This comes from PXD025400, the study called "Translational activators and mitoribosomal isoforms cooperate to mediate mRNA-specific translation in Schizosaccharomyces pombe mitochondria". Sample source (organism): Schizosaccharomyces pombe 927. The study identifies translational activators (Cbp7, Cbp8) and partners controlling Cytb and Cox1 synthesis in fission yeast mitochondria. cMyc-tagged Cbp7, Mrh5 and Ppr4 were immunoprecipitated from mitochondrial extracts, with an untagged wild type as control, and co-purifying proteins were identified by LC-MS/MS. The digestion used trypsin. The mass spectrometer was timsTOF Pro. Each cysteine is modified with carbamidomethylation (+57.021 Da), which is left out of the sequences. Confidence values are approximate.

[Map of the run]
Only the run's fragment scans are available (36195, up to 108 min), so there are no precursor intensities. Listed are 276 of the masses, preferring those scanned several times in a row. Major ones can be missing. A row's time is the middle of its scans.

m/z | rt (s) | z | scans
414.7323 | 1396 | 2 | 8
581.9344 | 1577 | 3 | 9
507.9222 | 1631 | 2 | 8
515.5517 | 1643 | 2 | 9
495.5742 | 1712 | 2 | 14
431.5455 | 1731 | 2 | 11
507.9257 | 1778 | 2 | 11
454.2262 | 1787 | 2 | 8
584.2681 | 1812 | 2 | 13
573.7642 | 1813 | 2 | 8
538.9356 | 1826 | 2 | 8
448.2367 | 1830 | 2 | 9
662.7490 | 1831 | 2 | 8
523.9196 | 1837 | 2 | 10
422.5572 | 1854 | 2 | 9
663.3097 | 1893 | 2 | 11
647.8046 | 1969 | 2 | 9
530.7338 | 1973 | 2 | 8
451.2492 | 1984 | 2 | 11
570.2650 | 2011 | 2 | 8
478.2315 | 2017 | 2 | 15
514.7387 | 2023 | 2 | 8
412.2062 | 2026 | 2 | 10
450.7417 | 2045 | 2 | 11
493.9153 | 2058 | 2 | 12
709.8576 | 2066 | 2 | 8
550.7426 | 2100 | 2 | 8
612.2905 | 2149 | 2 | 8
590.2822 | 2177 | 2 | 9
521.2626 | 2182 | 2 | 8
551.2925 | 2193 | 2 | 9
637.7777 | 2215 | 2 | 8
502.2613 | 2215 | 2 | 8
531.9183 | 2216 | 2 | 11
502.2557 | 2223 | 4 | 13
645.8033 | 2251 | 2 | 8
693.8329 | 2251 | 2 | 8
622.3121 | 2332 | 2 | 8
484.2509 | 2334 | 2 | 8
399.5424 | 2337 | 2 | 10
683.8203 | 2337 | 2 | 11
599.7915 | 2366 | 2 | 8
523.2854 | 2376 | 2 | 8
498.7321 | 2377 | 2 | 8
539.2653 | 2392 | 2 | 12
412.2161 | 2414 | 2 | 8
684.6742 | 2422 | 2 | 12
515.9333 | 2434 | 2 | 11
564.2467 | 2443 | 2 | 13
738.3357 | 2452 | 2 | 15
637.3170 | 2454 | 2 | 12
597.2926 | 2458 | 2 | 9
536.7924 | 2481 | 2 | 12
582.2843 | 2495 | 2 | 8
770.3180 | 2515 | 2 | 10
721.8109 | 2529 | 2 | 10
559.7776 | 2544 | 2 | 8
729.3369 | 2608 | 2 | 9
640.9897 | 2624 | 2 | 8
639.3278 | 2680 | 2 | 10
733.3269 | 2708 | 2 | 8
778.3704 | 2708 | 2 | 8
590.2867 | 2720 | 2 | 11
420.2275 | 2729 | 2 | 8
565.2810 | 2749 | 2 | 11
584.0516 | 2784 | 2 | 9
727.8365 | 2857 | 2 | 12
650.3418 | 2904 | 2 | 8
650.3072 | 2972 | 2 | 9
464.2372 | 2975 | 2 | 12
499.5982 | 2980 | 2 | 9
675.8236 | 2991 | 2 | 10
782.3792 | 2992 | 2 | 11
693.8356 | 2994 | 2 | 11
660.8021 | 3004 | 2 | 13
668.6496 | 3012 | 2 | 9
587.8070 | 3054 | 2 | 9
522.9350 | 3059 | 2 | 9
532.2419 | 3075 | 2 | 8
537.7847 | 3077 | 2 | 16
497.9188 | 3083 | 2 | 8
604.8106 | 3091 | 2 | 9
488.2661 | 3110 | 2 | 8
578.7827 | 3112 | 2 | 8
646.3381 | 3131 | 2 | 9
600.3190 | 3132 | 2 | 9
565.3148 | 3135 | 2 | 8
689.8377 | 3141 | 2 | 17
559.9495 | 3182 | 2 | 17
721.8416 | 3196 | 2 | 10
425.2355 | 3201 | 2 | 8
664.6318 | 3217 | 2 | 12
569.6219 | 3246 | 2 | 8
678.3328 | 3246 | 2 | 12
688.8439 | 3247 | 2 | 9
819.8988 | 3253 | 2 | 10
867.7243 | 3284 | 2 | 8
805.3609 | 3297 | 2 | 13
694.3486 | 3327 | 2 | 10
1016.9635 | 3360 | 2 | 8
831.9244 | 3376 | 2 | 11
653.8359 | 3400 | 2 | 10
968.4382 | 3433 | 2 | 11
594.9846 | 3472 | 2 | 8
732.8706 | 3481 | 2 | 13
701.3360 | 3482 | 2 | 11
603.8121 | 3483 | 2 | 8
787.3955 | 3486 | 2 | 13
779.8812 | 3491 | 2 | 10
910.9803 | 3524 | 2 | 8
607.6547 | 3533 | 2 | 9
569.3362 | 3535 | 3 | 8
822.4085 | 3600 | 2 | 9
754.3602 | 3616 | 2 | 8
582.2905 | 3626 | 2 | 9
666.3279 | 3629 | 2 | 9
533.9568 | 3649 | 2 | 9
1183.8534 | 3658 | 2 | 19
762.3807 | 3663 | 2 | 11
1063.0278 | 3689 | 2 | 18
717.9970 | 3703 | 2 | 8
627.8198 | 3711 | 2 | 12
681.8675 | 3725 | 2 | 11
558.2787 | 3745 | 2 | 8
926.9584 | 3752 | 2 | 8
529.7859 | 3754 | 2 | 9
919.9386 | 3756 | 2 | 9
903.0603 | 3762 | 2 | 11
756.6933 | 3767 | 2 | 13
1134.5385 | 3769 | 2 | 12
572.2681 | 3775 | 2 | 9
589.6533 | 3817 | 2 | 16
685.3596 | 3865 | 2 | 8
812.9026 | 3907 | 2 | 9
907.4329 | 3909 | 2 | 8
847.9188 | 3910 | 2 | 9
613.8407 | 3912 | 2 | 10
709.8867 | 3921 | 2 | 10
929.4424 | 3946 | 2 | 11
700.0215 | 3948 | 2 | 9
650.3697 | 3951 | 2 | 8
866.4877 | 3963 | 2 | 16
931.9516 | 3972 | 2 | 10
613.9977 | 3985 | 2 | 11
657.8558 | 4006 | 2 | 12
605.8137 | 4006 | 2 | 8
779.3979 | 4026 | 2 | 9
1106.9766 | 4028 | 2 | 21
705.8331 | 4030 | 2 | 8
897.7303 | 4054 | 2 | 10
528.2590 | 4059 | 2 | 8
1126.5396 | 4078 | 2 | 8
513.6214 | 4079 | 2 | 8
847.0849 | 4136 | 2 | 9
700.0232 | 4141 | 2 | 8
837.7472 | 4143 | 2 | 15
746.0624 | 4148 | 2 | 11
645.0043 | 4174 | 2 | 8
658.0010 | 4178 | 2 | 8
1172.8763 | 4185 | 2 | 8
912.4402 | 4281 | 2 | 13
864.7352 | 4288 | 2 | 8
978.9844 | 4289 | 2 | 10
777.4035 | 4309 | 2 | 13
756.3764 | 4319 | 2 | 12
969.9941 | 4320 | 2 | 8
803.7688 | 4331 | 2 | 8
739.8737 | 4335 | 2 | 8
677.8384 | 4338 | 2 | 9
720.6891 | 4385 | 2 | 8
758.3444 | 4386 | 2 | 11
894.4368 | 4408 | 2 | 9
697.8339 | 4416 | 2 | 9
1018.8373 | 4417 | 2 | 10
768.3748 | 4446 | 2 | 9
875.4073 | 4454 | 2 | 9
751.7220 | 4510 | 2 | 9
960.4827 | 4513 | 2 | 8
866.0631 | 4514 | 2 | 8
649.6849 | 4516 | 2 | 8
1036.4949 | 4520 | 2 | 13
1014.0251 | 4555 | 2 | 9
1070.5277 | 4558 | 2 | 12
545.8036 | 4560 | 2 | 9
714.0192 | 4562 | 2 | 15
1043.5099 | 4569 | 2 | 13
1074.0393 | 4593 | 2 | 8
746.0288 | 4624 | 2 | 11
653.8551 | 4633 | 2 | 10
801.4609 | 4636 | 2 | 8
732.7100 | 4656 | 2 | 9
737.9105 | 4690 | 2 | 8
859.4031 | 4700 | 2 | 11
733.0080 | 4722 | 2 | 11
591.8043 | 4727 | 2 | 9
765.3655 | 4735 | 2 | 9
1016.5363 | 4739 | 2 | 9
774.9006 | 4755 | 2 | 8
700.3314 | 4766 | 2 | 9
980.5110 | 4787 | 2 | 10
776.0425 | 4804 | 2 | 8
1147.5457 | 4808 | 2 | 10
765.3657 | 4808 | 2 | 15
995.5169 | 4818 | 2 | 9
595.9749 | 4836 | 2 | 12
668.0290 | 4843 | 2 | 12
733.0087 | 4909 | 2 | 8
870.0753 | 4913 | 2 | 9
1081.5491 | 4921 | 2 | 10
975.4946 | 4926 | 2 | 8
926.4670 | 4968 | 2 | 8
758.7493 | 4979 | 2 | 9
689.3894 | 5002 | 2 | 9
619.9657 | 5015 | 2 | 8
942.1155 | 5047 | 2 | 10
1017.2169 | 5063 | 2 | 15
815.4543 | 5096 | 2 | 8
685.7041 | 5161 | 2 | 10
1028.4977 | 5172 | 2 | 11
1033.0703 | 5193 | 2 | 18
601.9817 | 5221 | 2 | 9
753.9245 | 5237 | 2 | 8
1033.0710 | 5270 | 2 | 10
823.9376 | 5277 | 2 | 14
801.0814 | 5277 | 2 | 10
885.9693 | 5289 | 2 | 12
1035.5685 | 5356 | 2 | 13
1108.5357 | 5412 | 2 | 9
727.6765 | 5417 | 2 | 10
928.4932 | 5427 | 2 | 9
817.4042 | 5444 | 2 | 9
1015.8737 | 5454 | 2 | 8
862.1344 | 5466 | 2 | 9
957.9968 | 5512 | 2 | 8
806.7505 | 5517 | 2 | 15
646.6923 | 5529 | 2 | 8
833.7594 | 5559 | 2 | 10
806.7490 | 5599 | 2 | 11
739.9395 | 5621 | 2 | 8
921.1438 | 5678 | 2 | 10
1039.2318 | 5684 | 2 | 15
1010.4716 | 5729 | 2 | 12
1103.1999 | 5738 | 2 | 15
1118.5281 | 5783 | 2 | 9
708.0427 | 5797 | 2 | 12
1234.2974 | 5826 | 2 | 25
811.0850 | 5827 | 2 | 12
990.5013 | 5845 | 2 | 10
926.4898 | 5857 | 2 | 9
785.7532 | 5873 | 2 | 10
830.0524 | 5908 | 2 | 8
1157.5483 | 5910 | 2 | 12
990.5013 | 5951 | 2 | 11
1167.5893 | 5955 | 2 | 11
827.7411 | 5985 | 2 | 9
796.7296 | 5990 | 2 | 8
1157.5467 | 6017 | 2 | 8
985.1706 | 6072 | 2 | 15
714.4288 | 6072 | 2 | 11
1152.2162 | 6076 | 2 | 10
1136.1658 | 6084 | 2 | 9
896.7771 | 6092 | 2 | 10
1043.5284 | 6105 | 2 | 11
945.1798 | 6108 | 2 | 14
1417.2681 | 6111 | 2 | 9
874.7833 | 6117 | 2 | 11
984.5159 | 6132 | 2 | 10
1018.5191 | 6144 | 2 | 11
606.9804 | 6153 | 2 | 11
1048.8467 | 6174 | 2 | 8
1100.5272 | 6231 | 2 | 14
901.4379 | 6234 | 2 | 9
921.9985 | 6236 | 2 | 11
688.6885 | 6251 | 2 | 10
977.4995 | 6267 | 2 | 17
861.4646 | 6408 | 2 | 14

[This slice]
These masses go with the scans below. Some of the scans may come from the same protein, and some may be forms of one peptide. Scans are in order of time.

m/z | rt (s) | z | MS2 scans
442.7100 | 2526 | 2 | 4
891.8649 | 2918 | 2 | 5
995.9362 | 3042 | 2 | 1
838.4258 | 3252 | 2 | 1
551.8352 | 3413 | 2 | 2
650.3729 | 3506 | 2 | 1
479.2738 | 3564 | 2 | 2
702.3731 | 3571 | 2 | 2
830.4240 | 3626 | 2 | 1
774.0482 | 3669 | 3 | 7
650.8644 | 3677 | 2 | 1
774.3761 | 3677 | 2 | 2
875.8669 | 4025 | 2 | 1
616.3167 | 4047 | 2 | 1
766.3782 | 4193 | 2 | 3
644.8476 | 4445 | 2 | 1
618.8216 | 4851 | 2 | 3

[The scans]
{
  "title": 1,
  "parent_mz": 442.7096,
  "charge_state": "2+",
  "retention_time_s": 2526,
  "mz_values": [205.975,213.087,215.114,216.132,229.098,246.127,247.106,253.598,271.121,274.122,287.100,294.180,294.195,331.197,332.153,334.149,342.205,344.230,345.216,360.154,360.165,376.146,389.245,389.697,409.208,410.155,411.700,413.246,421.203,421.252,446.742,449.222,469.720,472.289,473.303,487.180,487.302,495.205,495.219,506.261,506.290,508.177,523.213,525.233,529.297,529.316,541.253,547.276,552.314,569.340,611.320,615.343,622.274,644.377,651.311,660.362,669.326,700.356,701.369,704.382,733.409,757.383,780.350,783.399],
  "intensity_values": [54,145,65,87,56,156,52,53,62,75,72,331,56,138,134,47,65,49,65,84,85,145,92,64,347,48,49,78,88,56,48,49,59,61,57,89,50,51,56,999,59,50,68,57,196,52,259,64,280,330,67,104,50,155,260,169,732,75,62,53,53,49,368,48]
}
Fragment assignments: 294.180 = y2, 409.208 = y3, 506.261 = y4, 669.326 = y5, 651.311 = y5-H2O, 780.350 = y6-NH3, 360.154 = int PDF
Assignment: SQYPDFK (0.95)
Protein: 3-hydroxy-3-methylglutaryl-coenzyme A reductase (hmg1, Q10283)

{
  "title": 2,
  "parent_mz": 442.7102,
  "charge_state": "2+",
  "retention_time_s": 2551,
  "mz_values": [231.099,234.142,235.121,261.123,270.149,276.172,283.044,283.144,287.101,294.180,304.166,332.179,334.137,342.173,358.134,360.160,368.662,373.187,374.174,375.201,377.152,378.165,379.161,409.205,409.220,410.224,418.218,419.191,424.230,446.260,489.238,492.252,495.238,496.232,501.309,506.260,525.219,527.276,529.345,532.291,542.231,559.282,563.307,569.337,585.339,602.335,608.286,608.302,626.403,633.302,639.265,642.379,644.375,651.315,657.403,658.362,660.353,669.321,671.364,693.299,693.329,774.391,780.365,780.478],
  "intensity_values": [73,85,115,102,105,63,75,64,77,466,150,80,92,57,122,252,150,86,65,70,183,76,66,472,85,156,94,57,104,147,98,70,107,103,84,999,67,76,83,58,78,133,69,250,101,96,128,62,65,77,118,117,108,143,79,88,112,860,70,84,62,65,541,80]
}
Same precursor as scan 1 and at about the same time. The peaks in common include scan 1's y2, y3, y4 and y5.
Fragment assignments: 294.180 = y2, 409.205 = y3, 506.260 = y4, 669.321 = y5, 379.161 = b3, 276.172 = y2-H2O, 489.238 = y4-NH3, 651.315 = y5-H2O, 780.365 = y6-NH3
Assignment: SQYPDFK (0.98)
Protein: 3-hydroxy-3-methylglutaryl-coenzyme A reductase (hmg1, Q10283)

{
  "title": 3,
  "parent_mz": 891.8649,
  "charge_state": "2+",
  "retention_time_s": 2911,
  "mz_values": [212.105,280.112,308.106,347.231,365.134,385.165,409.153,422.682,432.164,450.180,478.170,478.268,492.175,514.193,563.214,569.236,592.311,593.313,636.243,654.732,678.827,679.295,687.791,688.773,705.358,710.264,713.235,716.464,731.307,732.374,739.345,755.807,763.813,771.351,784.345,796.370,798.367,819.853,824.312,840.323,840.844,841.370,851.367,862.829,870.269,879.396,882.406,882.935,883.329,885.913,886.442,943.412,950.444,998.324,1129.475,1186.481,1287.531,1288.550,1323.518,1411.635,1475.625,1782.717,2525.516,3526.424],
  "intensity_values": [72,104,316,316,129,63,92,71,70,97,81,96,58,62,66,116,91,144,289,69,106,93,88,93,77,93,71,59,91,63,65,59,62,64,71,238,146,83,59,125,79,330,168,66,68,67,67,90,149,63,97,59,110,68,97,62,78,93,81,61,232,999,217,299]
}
Fragment assignments: 347.231 = y3, 478.268 = y4, 592.311 = y5, 739.345 = y6, 796.370 = y7, 943.412 = y8, 1129.475 = y10, 1186.481 = y11, 1287.531 = y12, 687.791 = y13^2+, 1475.625 = y14, 308.106 = b2, 409.153 = b3, 840.323 = b8, 732.374 = y7-CH4SO, 950.444 = y9-CH4SO, 478.170 = b4-H2O, 636.243 = b6-H2O, 280.112 = a2, 1782.717 = parent
Assignment: FCTSTGDAM(ox)GM(ox)NMISK (0.99)
Protein: 3-hydroxy-3-methylglutaryl-coenzyme A reductase (hmg1, Q10283)

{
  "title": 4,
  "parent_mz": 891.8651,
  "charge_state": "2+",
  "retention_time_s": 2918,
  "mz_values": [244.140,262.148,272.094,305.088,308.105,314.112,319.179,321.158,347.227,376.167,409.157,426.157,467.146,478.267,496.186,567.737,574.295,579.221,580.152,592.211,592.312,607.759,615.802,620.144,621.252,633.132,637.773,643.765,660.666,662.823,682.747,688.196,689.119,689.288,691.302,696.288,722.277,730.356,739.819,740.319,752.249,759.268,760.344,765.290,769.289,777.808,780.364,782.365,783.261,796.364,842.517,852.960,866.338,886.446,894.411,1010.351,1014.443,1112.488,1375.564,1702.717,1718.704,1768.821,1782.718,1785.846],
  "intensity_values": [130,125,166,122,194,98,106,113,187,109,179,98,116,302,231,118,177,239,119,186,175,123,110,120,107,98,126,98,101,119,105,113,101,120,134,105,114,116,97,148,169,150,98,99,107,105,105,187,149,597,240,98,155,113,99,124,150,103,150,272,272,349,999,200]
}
The same precursor as scan 3 and at about the same time. Recurring here: scan 3's b2, b3, y3, y4, y5 and y7.
Fragment assignments: 347.227 = y3, 478.267 = y4, 592.312 = y5, 796.364 = y7, 1014.443 = y9, 308.105 = b2, 409.157 = b3, 496.186 = b4, 769.289 = b7, 574.295 = y5-H2O, 579.221 = b5-H2O, 1782.718 = parent
Assignment: FCTSTGDAM(ox)GM(ox)NMISK (0.98)
Protein: 3-hydroxy-3-methylglutaryl-coenzyme A reductase (hmg1, Q10283)

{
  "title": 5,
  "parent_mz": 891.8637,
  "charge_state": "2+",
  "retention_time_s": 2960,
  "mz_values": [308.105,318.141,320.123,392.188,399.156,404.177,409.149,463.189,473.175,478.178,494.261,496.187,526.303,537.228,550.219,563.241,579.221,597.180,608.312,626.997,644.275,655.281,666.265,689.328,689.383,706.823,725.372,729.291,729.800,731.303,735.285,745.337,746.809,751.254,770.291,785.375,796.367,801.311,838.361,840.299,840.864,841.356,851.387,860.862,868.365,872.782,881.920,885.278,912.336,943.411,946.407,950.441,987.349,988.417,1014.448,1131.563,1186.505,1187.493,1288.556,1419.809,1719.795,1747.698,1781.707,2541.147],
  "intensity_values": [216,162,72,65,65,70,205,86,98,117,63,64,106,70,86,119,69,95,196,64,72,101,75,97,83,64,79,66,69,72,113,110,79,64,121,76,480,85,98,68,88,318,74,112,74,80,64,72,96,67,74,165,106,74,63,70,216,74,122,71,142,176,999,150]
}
The same precursor as scan 3. A modification may sit on another residue here, which would move the fragments between the two sites. The peaks in common include scan 3's b2, b3, y7, y8 and y11.
Fragment assignments: 494.261 = y4, 608.312 = y5, 796.367 = y7, 943.411 = y8, 1014.448 = y9, 1186.505 = y11, 644.275 = y12^2+, 308.105 = b2, 409.149 = b3, 496.187 = b4, 987.349 = b9, 950.441 = y9-CH4SO, 729.800 = y14-NH3^2+, 478.178 = b4-H2O, 579.221 = b5-H2O
Assignment: FCTSTGDAM(ox)GMNM(ox)ISK (0.98)
Protein: 3-hydroxy-3-methylglutaryl-coenzyme A reductase (hmg1, Q10283)

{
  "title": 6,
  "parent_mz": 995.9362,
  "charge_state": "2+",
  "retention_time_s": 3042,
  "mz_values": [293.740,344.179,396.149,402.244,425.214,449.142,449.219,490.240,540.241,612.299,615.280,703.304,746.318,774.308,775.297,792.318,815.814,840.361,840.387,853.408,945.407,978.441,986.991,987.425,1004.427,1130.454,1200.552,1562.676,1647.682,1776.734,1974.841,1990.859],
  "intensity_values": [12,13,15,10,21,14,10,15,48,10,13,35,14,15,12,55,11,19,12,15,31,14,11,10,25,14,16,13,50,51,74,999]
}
Fragment assignments: 425.214 = y3, 540.241 = y4, 703.304 = y5, 840.361 = y6, 1647.682 = y13, 1776.734 = y14, 945.407 = y15^2+, 344.179 = b3, 792.318 = b7, 774.308 = b7-H2O, 775.297 = b7-NH3, 987.425 = parent-NH3^2+, 1990.859 = parent, 449.142 = int SSNC
Assignment: TLESSNCPVYHYDYSR (0.99)
Protein: 3-hydroxy-3-methylglutaryl-coenzyme A reductase (hmg1, Q10283)

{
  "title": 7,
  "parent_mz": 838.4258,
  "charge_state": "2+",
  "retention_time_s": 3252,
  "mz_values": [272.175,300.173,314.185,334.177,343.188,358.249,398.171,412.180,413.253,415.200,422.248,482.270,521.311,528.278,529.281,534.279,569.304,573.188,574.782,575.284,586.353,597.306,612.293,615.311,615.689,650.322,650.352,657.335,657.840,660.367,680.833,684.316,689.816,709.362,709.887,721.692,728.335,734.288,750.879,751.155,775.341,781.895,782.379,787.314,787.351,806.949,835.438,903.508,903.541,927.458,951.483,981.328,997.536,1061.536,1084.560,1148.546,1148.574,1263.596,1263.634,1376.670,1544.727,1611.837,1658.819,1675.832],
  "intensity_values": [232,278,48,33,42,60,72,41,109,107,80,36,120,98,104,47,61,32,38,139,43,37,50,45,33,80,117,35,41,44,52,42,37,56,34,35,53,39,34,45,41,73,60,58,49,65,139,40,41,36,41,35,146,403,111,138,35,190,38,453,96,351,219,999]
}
Fragment assignments: 422.248 = y3, 521.311 = y4, 650.352 = y5, 835.438 = y7, 1061.536 = y9, 1148.574 = y10, 574.782 = y10^2+, 1263.596 = y11, 1376.670 = y12, 781.895 = y13^2+, 300.173 = b2, 413.253 = b3, 528.278 = b4, 615.311 = b5, 586.353 = y5-CH4SO, 997.536 = y9-CH4SO, 1084.560 = y10-CH4SO, 1544.727 = y13-H2O, 597.306 = b5-H2O, 272.175 = a2, 1675.832 = parent, 412.180 = int PEGQ, 415.200 = int WLD
Assignment: IWLDSPEGQEVM(ox)KK (0.99)
Protein: 3-hydroxy-3-methylglutaryl-coenzyme A reductase (hmg1, Q10283)

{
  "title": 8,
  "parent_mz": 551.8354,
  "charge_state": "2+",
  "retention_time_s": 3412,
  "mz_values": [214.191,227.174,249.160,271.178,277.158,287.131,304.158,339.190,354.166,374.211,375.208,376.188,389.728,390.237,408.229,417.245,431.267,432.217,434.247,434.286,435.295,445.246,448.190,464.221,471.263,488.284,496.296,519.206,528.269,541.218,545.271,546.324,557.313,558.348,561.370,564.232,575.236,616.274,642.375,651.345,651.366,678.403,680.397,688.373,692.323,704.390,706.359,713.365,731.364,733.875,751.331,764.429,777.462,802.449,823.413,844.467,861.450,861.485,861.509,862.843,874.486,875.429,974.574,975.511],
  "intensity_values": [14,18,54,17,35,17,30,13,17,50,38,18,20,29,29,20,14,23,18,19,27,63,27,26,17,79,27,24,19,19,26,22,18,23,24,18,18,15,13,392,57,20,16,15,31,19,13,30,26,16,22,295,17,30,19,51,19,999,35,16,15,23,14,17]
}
Fragment assignments: 304.158 = y2, 417.245 = y3, 488.284 = y4, 651.345 = y5, 764.429 = y6, 861.485 = y7, 974.574 = y8, 287.131 = y2-NH3, 471.263 = y4-NH3, 374.211 = y6-NH3^2+, 844.467 = y7-NH3, 435.295 = b4-NH3, 214.191 = a2, 445.246 = int PLYA
Assignment: KIPLYALER (0.99)
Protein: 3-hydroxy-3-methylglutaryl-coenzyme A reductase (hmg1, Q10283)

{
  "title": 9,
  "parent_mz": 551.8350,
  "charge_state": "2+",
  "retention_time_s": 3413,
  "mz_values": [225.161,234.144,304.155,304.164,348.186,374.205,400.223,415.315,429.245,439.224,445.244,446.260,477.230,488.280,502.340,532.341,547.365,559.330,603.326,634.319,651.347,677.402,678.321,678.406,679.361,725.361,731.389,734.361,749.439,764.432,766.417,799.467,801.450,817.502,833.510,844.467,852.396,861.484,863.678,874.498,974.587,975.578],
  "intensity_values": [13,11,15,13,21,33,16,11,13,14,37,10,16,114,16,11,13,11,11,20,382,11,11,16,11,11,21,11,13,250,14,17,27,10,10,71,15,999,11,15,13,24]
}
The same precursor as scan 8 and at about the same time. The peaks in common include that scan's y2, y4, y5, y6 and y7.
Fragment assignments: 304.164 = y2, 488.280 = y4, 651.347 = y5, 764.432 = y6, 861.484 = y7, 400.223 = y3-NH3, 634.319 = y5-NH3, 374.205 = y6-NH3^2+, 225.161 = b2-NH3, 445.244 = int PLYA
Assignment: KIPLYALER (0.99)
Protein: 3-hydroxy-3-methylglutaryl-coenzyme A reductase (hmg1, Q10283)

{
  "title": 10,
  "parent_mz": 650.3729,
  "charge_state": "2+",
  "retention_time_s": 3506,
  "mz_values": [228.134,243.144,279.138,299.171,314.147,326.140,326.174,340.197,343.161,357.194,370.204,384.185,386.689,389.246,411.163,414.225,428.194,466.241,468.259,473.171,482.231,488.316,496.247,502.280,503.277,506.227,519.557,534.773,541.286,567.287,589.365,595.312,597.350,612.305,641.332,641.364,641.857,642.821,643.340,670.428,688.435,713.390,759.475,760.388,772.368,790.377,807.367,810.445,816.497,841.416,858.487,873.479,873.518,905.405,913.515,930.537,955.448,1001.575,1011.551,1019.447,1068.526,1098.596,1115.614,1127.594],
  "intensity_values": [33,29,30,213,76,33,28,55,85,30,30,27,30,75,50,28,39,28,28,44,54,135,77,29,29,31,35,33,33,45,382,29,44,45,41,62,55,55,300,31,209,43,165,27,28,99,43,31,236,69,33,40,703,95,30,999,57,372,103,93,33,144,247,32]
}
Fragment assignments: 389.246 = y3, 488.316 = y4, 589.365 = y5, 688.435 = y6, 759.475 = y7, 816.497 = y8, 873.518 = y9, 930.537 = y10, 1001.575 = y11, 1115.614 = y12, 299.171 = b3, 370.204 = b4, 612.305 = b8, 670.428 = y6-H2O, 913.515 = y10-NH3, 1098.596 = y12-NH3, 466.241 = b6-H2O, 641.364 = parent-H2O^2+, 641.857 = parent-NH3^2+, 228.134 = int IN
Assignment: AINAGGGAVTVLTR (0.99)
Protein: 3-hydroxy-3-methylglutaryl-coenzyme A reductase (hmg1, Q10283)

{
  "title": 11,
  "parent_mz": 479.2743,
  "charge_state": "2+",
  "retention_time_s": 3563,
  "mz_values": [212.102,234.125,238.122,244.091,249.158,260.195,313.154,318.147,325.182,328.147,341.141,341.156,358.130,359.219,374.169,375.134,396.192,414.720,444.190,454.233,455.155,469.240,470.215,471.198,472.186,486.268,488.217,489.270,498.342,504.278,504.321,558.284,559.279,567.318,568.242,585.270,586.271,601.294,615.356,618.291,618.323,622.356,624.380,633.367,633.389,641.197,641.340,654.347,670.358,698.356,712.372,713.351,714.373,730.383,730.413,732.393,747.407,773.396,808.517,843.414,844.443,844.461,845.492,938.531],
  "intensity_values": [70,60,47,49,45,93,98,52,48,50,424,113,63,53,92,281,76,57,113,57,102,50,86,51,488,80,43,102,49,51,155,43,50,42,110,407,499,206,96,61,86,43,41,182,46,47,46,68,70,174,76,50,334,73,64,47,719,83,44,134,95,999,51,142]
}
Fragment assignments: 260.195 = y2, 504.321 = y4, 633.367 = y5, 747.407 = y6, 844.461 = y7, 325.182 = b3, 454.233 = b4, 585.270 = b5, 698.356 = b6, 615.356 = y5-H2O, 730.383 = y6-NH3, 568.242 = b5-NH3, 670.358 = a6, 375.134 = int NEM, 472.186 = int PNEM, 488.217 = int NEMI
Assignment: LPNEMILK (0.99)
Protein: 3-hydroxy-3-methylglutaryl-coenzyme A reductase (hmg1, Q10283)

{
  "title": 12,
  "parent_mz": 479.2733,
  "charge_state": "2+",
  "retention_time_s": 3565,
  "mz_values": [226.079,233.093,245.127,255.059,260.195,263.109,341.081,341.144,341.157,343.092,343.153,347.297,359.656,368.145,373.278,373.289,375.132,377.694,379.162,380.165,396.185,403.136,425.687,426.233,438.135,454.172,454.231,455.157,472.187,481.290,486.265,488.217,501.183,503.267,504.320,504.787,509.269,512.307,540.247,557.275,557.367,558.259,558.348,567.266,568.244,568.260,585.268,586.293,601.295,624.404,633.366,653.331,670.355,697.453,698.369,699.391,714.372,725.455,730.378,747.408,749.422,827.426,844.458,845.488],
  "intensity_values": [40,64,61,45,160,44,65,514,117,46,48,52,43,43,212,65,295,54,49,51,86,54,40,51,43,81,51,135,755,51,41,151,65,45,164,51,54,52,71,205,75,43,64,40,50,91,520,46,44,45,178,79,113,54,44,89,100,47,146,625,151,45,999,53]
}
Same precursor as scan 11 and at about the same time. Shared peaks include scan 11's b4, b5, y2, y4, y5, y6 and y7.
Fragment assignments: 260.195 = y2, 373.278 = y3, 504.320 = y4, 633.366 = y5, 747.408 = y6, 844.458 = y7, 454.231 = b4, 585.268 = b5, 730.378 = y6-NH3, 827.426 = y7-NH3, 567.266 = b5-H2O, 568.244 = b5-NH3, 426.233 = a4, 557.275 = a5, 341.144 = int PNE, 375.132 = int NEM, 472.187 = int PNEM, 488.217 = int NEMI
Assignment: LPNEMILK (0.99)
Protein: 3-hydroxy-3-methylglutaryl-coenzyme A reductase (hmg1, Q10283)

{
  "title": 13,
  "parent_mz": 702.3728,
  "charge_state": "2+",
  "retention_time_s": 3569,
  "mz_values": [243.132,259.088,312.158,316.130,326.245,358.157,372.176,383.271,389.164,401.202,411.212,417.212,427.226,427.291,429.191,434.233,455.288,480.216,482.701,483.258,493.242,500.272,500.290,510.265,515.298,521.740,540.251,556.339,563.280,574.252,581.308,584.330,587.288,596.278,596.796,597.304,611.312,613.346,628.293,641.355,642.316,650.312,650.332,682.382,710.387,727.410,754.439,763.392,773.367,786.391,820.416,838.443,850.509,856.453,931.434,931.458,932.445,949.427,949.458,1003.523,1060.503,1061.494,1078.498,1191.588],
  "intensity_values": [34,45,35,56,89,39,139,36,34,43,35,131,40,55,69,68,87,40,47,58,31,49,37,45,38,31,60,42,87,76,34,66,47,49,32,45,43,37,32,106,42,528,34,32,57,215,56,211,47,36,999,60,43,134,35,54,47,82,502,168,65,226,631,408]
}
Fragment assignments: 434.233 = y4, 563.280 = y5, 650.312 = y6, 763.392 = y7, 820.416 = y8, 949.458 = y9, 1078.498 = y10, 1191.588 = y11, 326.245 = b3, 455.288 = b4, 584.330 = b5, 641.355 = b6, 754.439 = b7, 417.212 = y4-NH3, 931.458 = y9-H2O, 932.445 = y9-NH3, 1060.503 = y10-H2O, 587.288 = y11-H2O^2+, 427.291 = a4, 556.339 = a5, 243.132 = int IE, 372.176 = int IEE, 389.164 = int ESTA
Assignment: VLIEEGLSESTAR (0.99)
Protein: 3-hydroxy-3-methylglutaryl-coenzyme A reductase (hmg1, Q10283)

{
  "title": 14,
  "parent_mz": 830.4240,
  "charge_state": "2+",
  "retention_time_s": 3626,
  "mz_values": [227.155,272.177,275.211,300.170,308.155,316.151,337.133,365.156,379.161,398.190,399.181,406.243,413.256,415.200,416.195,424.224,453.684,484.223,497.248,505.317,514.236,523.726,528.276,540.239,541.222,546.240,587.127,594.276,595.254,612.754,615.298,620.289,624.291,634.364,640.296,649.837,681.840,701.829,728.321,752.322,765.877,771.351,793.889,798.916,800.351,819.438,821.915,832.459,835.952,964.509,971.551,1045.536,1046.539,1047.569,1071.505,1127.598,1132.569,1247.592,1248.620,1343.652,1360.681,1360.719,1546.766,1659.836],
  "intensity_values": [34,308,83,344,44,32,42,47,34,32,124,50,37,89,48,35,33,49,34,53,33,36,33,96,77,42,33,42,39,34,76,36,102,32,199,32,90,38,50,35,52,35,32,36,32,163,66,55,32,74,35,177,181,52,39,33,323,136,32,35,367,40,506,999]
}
Relative to scan 7, this peptide measures about 16.00 Da lighter. The peaks in common include scan 7's b2, b3 and b4. Moved by the same mass: scan 7's y3 to 406.243, y4 to 505.317, y5 to 634.364, y7 to 819.438, y9 to 1045.536.
Fragment assignments: 275.211 = y2, 406.243 = y3, 505.317 = y4, 634.364 = y5, 819.438 = y7, 1045.536 = y9, 1132.569 = y10, 1247.592 = y11, 624.291 = y11^2+, 1360.681 = y12, 1546.766 = y13, 300.170 = b2, 413.256 = b3, 528.276 = b4, 615.298 = y11-H2O^2+, 1343.652 = y12-NH3, 272.177 = a2, 821.915 = parent-NH3^2+, 1659.836 = parent, 316.151 = int LDS, 415.200 = int WLD, 541.222 = int PEGQE, 640.296 = int PEGQEV, 1046.539 = y9 13C
Assignment: IWLDSPEGQEVMKK (0.99)
Protein: 3-hydroxy-3-methylglutaryl-coenzyme A reductase (hmg1, Q10283)

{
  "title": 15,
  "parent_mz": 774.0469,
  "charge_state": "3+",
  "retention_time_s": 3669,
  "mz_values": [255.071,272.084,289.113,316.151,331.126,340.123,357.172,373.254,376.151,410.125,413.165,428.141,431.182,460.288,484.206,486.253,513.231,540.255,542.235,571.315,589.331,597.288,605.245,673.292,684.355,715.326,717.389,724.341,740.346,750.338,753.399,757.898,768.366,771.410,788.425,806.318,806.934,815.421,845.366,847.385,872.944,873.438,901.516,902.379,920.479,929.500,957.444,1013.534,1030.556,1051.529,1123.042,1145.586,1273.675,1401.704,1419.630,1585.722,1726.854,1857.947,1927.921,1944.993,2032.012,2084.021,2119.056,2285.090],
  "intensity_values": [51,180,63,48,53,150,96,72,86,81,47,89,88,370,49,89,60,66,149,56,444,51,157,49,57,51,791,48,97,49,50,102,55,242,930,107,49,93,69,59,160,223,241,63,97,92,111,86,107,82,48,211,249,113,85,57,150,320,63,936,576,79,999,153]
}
Fragment assignments: 373.254 = y3, 460.288 = y4, 589.331 = y5, 717.389 = y6, 788.425 = y7, 901.516 = y8, 1030.556 = y9, 1145.586 = y10, 1273.675 = y11, 757.898 = y13^2+, 815.421 = y14^2+, 872.944 = y15^2+, 1857.947 = y16, 1944.993 = y17, 2032.012 = y18, 2119.056 = y19, 289.113 = b3, 376.151 = b4, 806.318 = b8, 1419.630 = b13, 571.315 = y5-H2O, 771.410 = y7-NH3, 1013.534 = y9-NH3, 1726.854 = y15-H2O, 920.479 = y16-H2O^2+, 1051.529 = y19-NH3^2+, 272.084 = b3-NH3, 673.292 = b7-H2O, 902.379 = b9-NH3, 1585.722 = b15-H2O, 768.366 = parent-NH3^3+, 316.151 = int SID, 486.253 = int KDEI
Assignment: SNSSSIDDIQKDEIAQESVVR (0.99)
Protein: 3-hydroxy-3-methylglutaryl-coenzyme A reductase (hmg1, Q10283)

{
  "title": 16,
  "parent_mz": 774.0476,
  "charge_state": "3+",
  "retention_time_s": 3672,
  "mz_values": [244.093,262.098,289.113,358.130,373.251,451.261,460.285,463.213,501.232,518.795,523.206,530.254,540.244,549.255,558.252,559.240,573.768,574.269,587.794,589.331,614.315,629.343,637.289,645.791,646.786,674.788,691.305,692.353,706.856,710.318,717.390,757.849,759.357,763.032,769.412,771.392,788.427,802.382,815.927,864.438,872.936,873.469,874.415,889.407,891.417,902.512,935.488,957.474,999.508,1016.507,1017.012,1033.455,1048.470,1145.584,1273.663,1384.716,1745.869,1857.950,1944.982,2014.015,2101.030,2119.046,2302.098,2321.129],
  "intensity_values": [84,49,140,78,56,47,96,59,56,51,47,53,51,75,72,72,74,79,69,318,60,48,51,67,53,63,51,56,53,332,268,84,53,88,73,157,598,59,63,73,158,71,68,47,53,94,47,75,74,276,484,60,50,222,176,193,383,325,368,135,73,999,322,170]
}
The same precursor as scan 15 and at about the same time. Recurring here: scan 15's y6, y7, y10, y11, y15^2+, y16, y17 and y19.
Fragment assignments: 373.251 = y3, 460.285 = y4, 589.331 = y5, 717.390 = y6, 788.427 = y7, 451.261 = y8^2+, 1145.584 = y10, 1273.663 = y11, 872.936 = y15^2+, 1857.950 = y16, 1944.982 = y17, 1016.507 = y18^2+, 2119.046 = y19, 289.113 = b3, 645.791 = b12^2+, 710.318 = b13^2+, 802.382 = b15^2+, 771.392 = y7-NH3, 1384.716 = y12-NH3, 692.353 = y12-H2O^2+, 864.438 = y15-NH3^2+, 2014.015 = y18-H2O, 2101.030 = y19-H2O, 358.130 = b4-H2O, 558.252 = b6-H2O, 559.240 = b6-NH3, 637.289 = b12-NH3^2+, 757.849 = b14-H2O^2+, 501.232 = int QKDE, 1017.012 = y18^2+ 13C
Assignment: SNSSSIDDIQKDEIAQESVVR (0.99)
Protein: 3-hydroxy-3-methylglutaryl-coenzyme A reductase (hmg1, Q10283)

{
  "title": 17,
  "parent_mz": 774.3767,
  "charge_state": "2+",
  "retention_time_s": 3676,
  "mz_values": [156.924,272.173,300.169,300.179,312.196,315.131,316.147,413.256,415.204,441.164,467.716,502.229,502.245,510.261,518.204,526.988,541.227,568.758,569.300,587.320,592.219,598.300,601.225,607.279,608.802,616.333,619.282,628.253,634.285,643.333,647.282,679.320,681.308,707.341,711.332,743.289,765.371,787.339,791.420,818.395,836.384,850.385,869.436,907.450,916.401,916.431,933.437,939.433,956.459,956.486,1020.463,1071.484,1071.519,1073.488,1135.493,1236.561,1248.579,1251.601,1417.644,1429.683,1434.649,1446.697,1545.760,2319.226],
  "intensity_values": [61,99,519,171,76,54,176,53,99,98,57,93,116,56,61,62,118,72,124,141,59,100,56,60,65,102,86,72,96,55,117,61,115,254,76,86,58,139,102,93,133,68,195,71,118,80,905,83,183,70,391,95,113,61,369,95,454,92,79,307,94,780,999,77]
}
Relative to scan 7, this peptide measures about 128.10 Da lighter. The peaks in common include that scan's b2 and b3. Shifted by that mass: that scan's y7 to 707.341 (y6 here), y9 to 933.437 (y8 here), y10 to 1020.463 (y9 here), y11 to 1135.493 (y10 here), y12 to 1248.579 (y11 here).
Fragment assignments: 707.341 = y6, 836.384 = y7, 933.437 = y8, 1020.463 = y9, 1135.493 = y10, 1248.579 = y11, 1434.649 = y12, 300.169 = b2, 413.256 = b3, 869.436 = y8-CH4SO, 916.401 = y8-NH3, 502.229 = y9-NH3^2+, 1417.644 = y12-NH3, 272.173 = a2, 765.371 = parent-H2O^2+, 315.131 = int EGQ, 541.227 = int PEGQE
Assignment: IWLDSPEGQEVM(ox)K (0.99)
Protein: 3-hydroxy-3-methylglutaryl-coenzyme A reductase (hmg1, Q10283)

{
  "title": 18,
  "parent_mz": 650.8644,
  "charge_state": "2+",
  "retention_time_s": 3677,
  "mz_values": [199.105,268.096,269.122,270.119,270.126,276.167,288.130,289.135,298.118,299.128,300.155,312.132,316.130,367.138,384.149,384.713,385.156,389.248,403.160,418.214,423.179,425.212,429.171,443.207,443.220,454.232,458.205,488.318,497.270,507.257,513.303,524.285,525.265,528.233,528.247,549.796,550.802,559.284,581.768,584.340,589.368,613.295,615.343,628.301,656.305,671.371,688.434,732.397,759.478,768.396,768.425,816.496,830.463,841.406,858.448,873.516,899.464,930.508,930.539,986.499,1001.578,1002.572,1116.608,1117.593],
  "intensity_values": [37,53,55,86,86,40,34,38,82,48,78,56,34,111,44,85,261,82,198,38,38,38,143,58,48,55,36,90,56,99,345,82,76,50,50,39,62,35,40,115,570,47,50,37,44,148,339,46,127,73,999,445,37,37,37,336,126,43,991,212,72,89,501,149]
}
Compared with scan 10, this peptide measures about 0.98 Da heavier. Shared peaks include scan 10's y4, y5, y6, y7, y8, y9, y10 and y11. Moved by the same mass: scan 10's b3 to 300.155, b8 to 613.295, y12 to 1116.608.
Fragment assignments: 276.167 = y2, 389.248 = y3, 488.318 = y4, 589.368 = y5, 688.434 = y6, 759.478 = y7, 816.496 = y8, 873.516 = y9, 930.539 = y10, 1001.578 = y11, 1116.608 = y12, 615.343 = y13^2+, 300.155 = b3, 613.295 = b8, 549.796 = y12-H2O^2+
Assignment: AIN(deam)AGGGAVTVLTR (0.99)
Protein: 3-hydroxy-3-methylglutaryl-coenzyme A reductase (hmg1, Q10283)

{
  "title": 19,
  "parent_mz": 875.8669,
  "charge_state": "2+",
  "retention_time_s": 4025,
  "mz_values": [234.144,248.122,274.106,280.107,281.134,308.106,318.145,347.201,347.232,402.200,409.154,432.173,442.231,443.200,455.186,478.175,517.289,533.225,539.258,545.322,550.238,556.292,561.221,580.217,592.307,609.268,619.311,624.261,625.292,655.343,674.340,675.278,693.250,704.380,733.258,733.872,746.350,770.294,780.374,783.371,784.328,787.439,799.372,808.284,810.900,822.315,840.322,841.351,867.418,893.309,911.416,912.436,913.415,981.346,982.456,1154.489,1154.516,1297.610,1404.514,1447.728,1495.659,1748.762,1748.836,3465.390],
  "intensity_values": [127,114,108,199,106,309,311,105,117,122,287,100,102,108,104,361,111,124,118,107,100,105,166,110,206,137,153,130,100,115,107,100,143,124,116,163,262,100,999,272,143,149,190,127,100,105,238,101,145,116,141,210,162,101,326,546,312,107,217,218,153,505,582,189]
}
Against scan 5, this peptide measures about 31.99 Da lighter. The peaks in common include scan 5's b2 and b3. Shifted by that mass: that scan's y8 to 911.416, y9 to 982.456, y11 to 1154.489.
Fragment assignments: 234.144 = y2, 347.232 = y3, 592.307 = y5, 780.374 = y7, 911.416 = y8, 982.456 = y9, 1154.489 = y11, 308.106 = b2, 409.154 = b3, 840.322 = b8, 1404.514 = b13, 478.175 = b4-H2O, 822.315 = b8-H2O, 280.107 = a2, 274.106 = int TGD
Assignment: FCTSTGDAMGMNMISK (0.99)
Protein: 3-hydroxy-3-methylglutaryl-coenzyme A reductase (hmg1, Q10283)

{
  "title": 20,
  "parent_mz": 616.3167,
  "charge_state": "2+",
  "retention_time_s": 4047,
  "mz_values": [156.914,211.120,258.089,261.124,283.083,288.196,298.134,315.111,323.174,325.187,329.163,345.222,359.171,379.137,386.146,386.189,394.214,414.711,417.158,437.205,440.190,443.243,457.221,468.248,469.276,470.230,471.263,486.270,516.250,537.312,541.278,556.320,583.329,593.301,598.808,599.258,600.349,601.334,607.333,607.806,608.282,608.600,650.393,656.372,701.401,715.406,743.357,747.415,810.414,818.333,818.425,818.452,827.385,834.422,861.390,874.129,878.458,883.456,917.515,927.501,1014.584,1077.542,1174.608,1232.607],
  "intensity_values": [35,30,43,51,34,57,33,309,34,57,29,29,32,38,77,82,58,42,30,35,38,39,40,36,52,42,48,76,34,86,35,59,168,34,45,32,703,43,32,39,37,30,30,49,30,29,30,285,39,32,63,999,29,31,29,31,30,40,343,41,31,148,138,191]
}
Fragment assignments: 600.349 = y5, 747.415 = y6, 818.452 = y7, 917.515 = y8, 1077.542 = y9, 1174.608 = y10, 315.111 = b3, 486.270 = y4-NH3, 583.329 = y5-NH3, 607.806 = parent-NH3^2+, 258.089 = int PC, 325.187 = int PNL, 359.171 = int FPN
Assignment: GPCVAFPNLTR (0.99)
Protein: 3-hydroxy-3-methylglutaryl-coenzyme A reductase (hmg1, Q10283)

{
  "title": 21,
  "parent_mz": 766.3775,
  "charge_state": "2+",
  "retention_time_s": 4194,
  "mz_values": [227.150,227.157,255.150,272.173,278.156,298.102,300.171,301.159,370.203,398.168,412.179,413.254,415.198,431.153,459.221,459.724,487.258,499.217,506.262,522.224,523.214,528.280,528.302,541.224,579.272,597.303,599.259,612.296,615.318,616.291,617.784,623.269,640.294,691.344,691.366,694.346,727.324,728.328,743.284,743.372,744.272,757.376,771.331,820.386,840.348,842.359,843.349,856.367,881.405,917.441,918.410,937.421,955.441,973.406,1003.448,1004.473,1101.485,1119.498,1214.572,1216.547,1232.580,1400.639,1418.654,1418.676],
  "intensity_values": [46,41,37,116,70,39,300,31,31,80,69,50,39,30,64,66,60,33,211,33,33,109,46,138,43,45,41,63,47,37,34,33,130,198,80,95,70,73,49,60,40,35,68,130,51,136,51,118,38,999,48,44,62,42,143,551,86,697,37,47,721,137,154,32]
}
Relative to scan 17, this peptide measures about 16.00 Da lighter. The peaks in common include scan 17's b2 and b3. Moved by the same mass: that scan's y6 to 691.344, y7 to 820.386, y8 to 917.441, y9 to 1004.473, y10 to 1119.498.
Fragment assignments: 278.156 = y2, 506.262 = y4, 691.344 = y6, 820.386 = y7, 917.441 = y8, 459.221 = y8^2+, 1004.473 = y9, 1119.498 = y10, 1232.580 = y11, 1418.654 = y12, 300.171 = b2, 413.254 = b3, 528.280 = b4, 615.318 = b5, 1101.485 = y10-H2O, 1214.572 = y11-H2O, 1400.639 = y12-H2O, 597.303 = b5-H2O, 694.346 = b6-H2O, 272.173 = a2, 757.376 = parent-H2O^2+, 412.179 = int PEGQ, 415.198 = int WLD, 541.224 = int PEGQE, 640.294 = int PEGQEV, 459.724 = y8^2+ 13C
Assignment: IWLDSPEGQEVMK (0.99)
Protein: 3-hydroxy-3-methylglutaryl-coenzyme A reductase (hmg1, Q10283)

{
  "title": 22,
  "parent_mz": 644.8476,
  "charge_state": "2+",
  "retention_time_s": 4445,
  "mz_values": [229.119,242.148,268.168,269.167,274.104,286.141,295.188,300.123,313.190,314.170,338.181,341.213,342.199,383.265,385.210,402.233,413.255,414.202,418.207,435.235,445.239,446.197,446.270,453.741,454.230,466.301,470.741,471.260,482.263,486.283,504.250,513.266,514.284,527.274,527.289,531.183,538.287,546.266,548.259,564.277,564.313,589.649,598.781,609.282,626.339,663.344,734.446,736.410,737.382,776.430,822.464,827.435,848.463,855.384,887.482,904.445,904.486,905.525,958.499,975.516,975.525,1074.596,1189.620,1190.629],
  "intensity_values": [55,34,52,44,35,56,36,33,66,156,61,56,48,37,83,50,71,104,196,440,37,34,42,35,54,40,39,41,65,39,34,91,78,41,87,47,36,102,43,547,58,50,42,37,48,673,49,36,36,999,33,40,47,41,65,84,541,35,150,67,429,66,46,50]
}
Fragment assignments: 338.181 = y2, 435.235 = y3, 564.277 = y4, 663.344 = y5, 776.430 = y6, 904.486 = y7, 975.525 = y8, 1074.596 = y9, 1189.620 = y10, 314.170 = b3, 385.210 = b4, 513.266 = b5, 418.207 = y3-NH3, 546.266 = y4-H2O, 958.499 = y8-NH3, 229.119 = int VE, 242.148 = int QL, 286.141 = int DVA, 342.199 = int LVE, 1190.629 = y10 13C
Assignment: VDVAQLVEPYR (0.99)
Protein: 3-hydroxy-3-methylglutaryl-coenzyme A reductase (hmg1, Q10283)

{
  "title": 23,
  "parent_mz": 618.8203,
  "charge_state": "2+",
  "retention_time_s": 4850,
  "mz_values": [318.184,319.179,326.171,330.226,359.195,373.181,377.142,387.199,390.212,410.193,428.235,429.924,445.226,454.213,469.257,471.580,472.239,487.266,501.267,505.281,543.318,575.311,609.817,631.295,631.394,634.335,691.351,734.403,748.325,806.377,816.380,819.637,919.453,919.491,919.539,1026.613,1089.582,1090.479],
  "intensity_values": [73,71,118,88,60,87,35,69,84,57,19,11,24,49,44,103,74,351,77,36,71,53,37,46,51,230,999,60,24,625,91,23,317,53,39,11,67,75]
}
Fragment assignments: 390.212 = y3, 487.266 = y4, 634.335 = y5, 691.351 = y6, 806.377 = y7, 919.453 = y8, 1089.582 = y10, 318.184 = b3, 373.181 = y3-NH3, 469.257 = y4-H2O, 609.817 = parent-H2O^2+
Assignment: FGILDGFPNTR (0.99)
Protein: 3-hydroxy-3-methylglutaryl-coenzyme A reductase (hmg1, Q10283)

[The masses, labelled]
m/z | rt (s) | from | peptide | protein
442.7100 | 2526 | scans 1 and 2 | SQYPDFK | hmg1
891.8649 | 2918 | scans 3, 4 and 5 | FCTSTGDAM(ox)GM(ox)NMISK | hmg1
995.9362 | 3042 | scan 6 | TLESSNCPVYHYDYSR | hmg1
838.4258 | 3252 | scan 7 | IWLDSPEGQEVM(ox)KK | hmg1
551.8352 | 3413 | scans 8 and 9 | KIPLYALER | hmg1
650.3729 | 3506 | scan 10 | AINAGGGAVTVLTR | hmg1
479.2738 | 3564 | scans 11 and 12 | LPNEMILK | hmg1
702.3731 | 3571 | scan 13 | VLIEEGLSESTAR | hmg1
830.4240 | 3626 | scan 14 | IWLDSPEGQEVMKK | hmg1
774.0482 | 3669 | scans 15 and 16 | SNSSSIDDIQKDEIAQESVVR | hmg1
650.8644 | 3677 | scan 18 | AIN(deam)AGGGAVTVLTR | hmg1
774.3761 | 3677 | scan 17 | IWLDSPEGQEVM(ox)K | hmg1
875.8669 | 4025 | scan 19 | FCTSTGDAMGMNMISK | hmg1
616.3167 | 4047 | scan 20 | GPCVAFPNLTR | hmg1
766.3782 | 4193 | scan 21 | IWLDSPEGQEVMK | hmg1
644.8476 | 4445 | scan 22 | VDVAQLVEPYR | hmg1
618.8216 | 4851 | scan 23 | FGILDGFPNTR | hmg1

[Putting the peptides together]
- Scans 1, 2, 3, 4, 5, 6, 7, 8, 9, 10, 11, 12, 13, 14, 15, 16, 17, 18, 19, 20, 21, 22 and 23: 13 peptides of 3-hydroxy-3-methylglutaryl-coenzyme A reductase (hmg1, Q10283). These scans cover residues 47-65, 106-116, 381-393, 457-463, 577-597, 627-635, 659-674, 725-738, 744-754, 760-773 and 800-815 of its 1053 residues.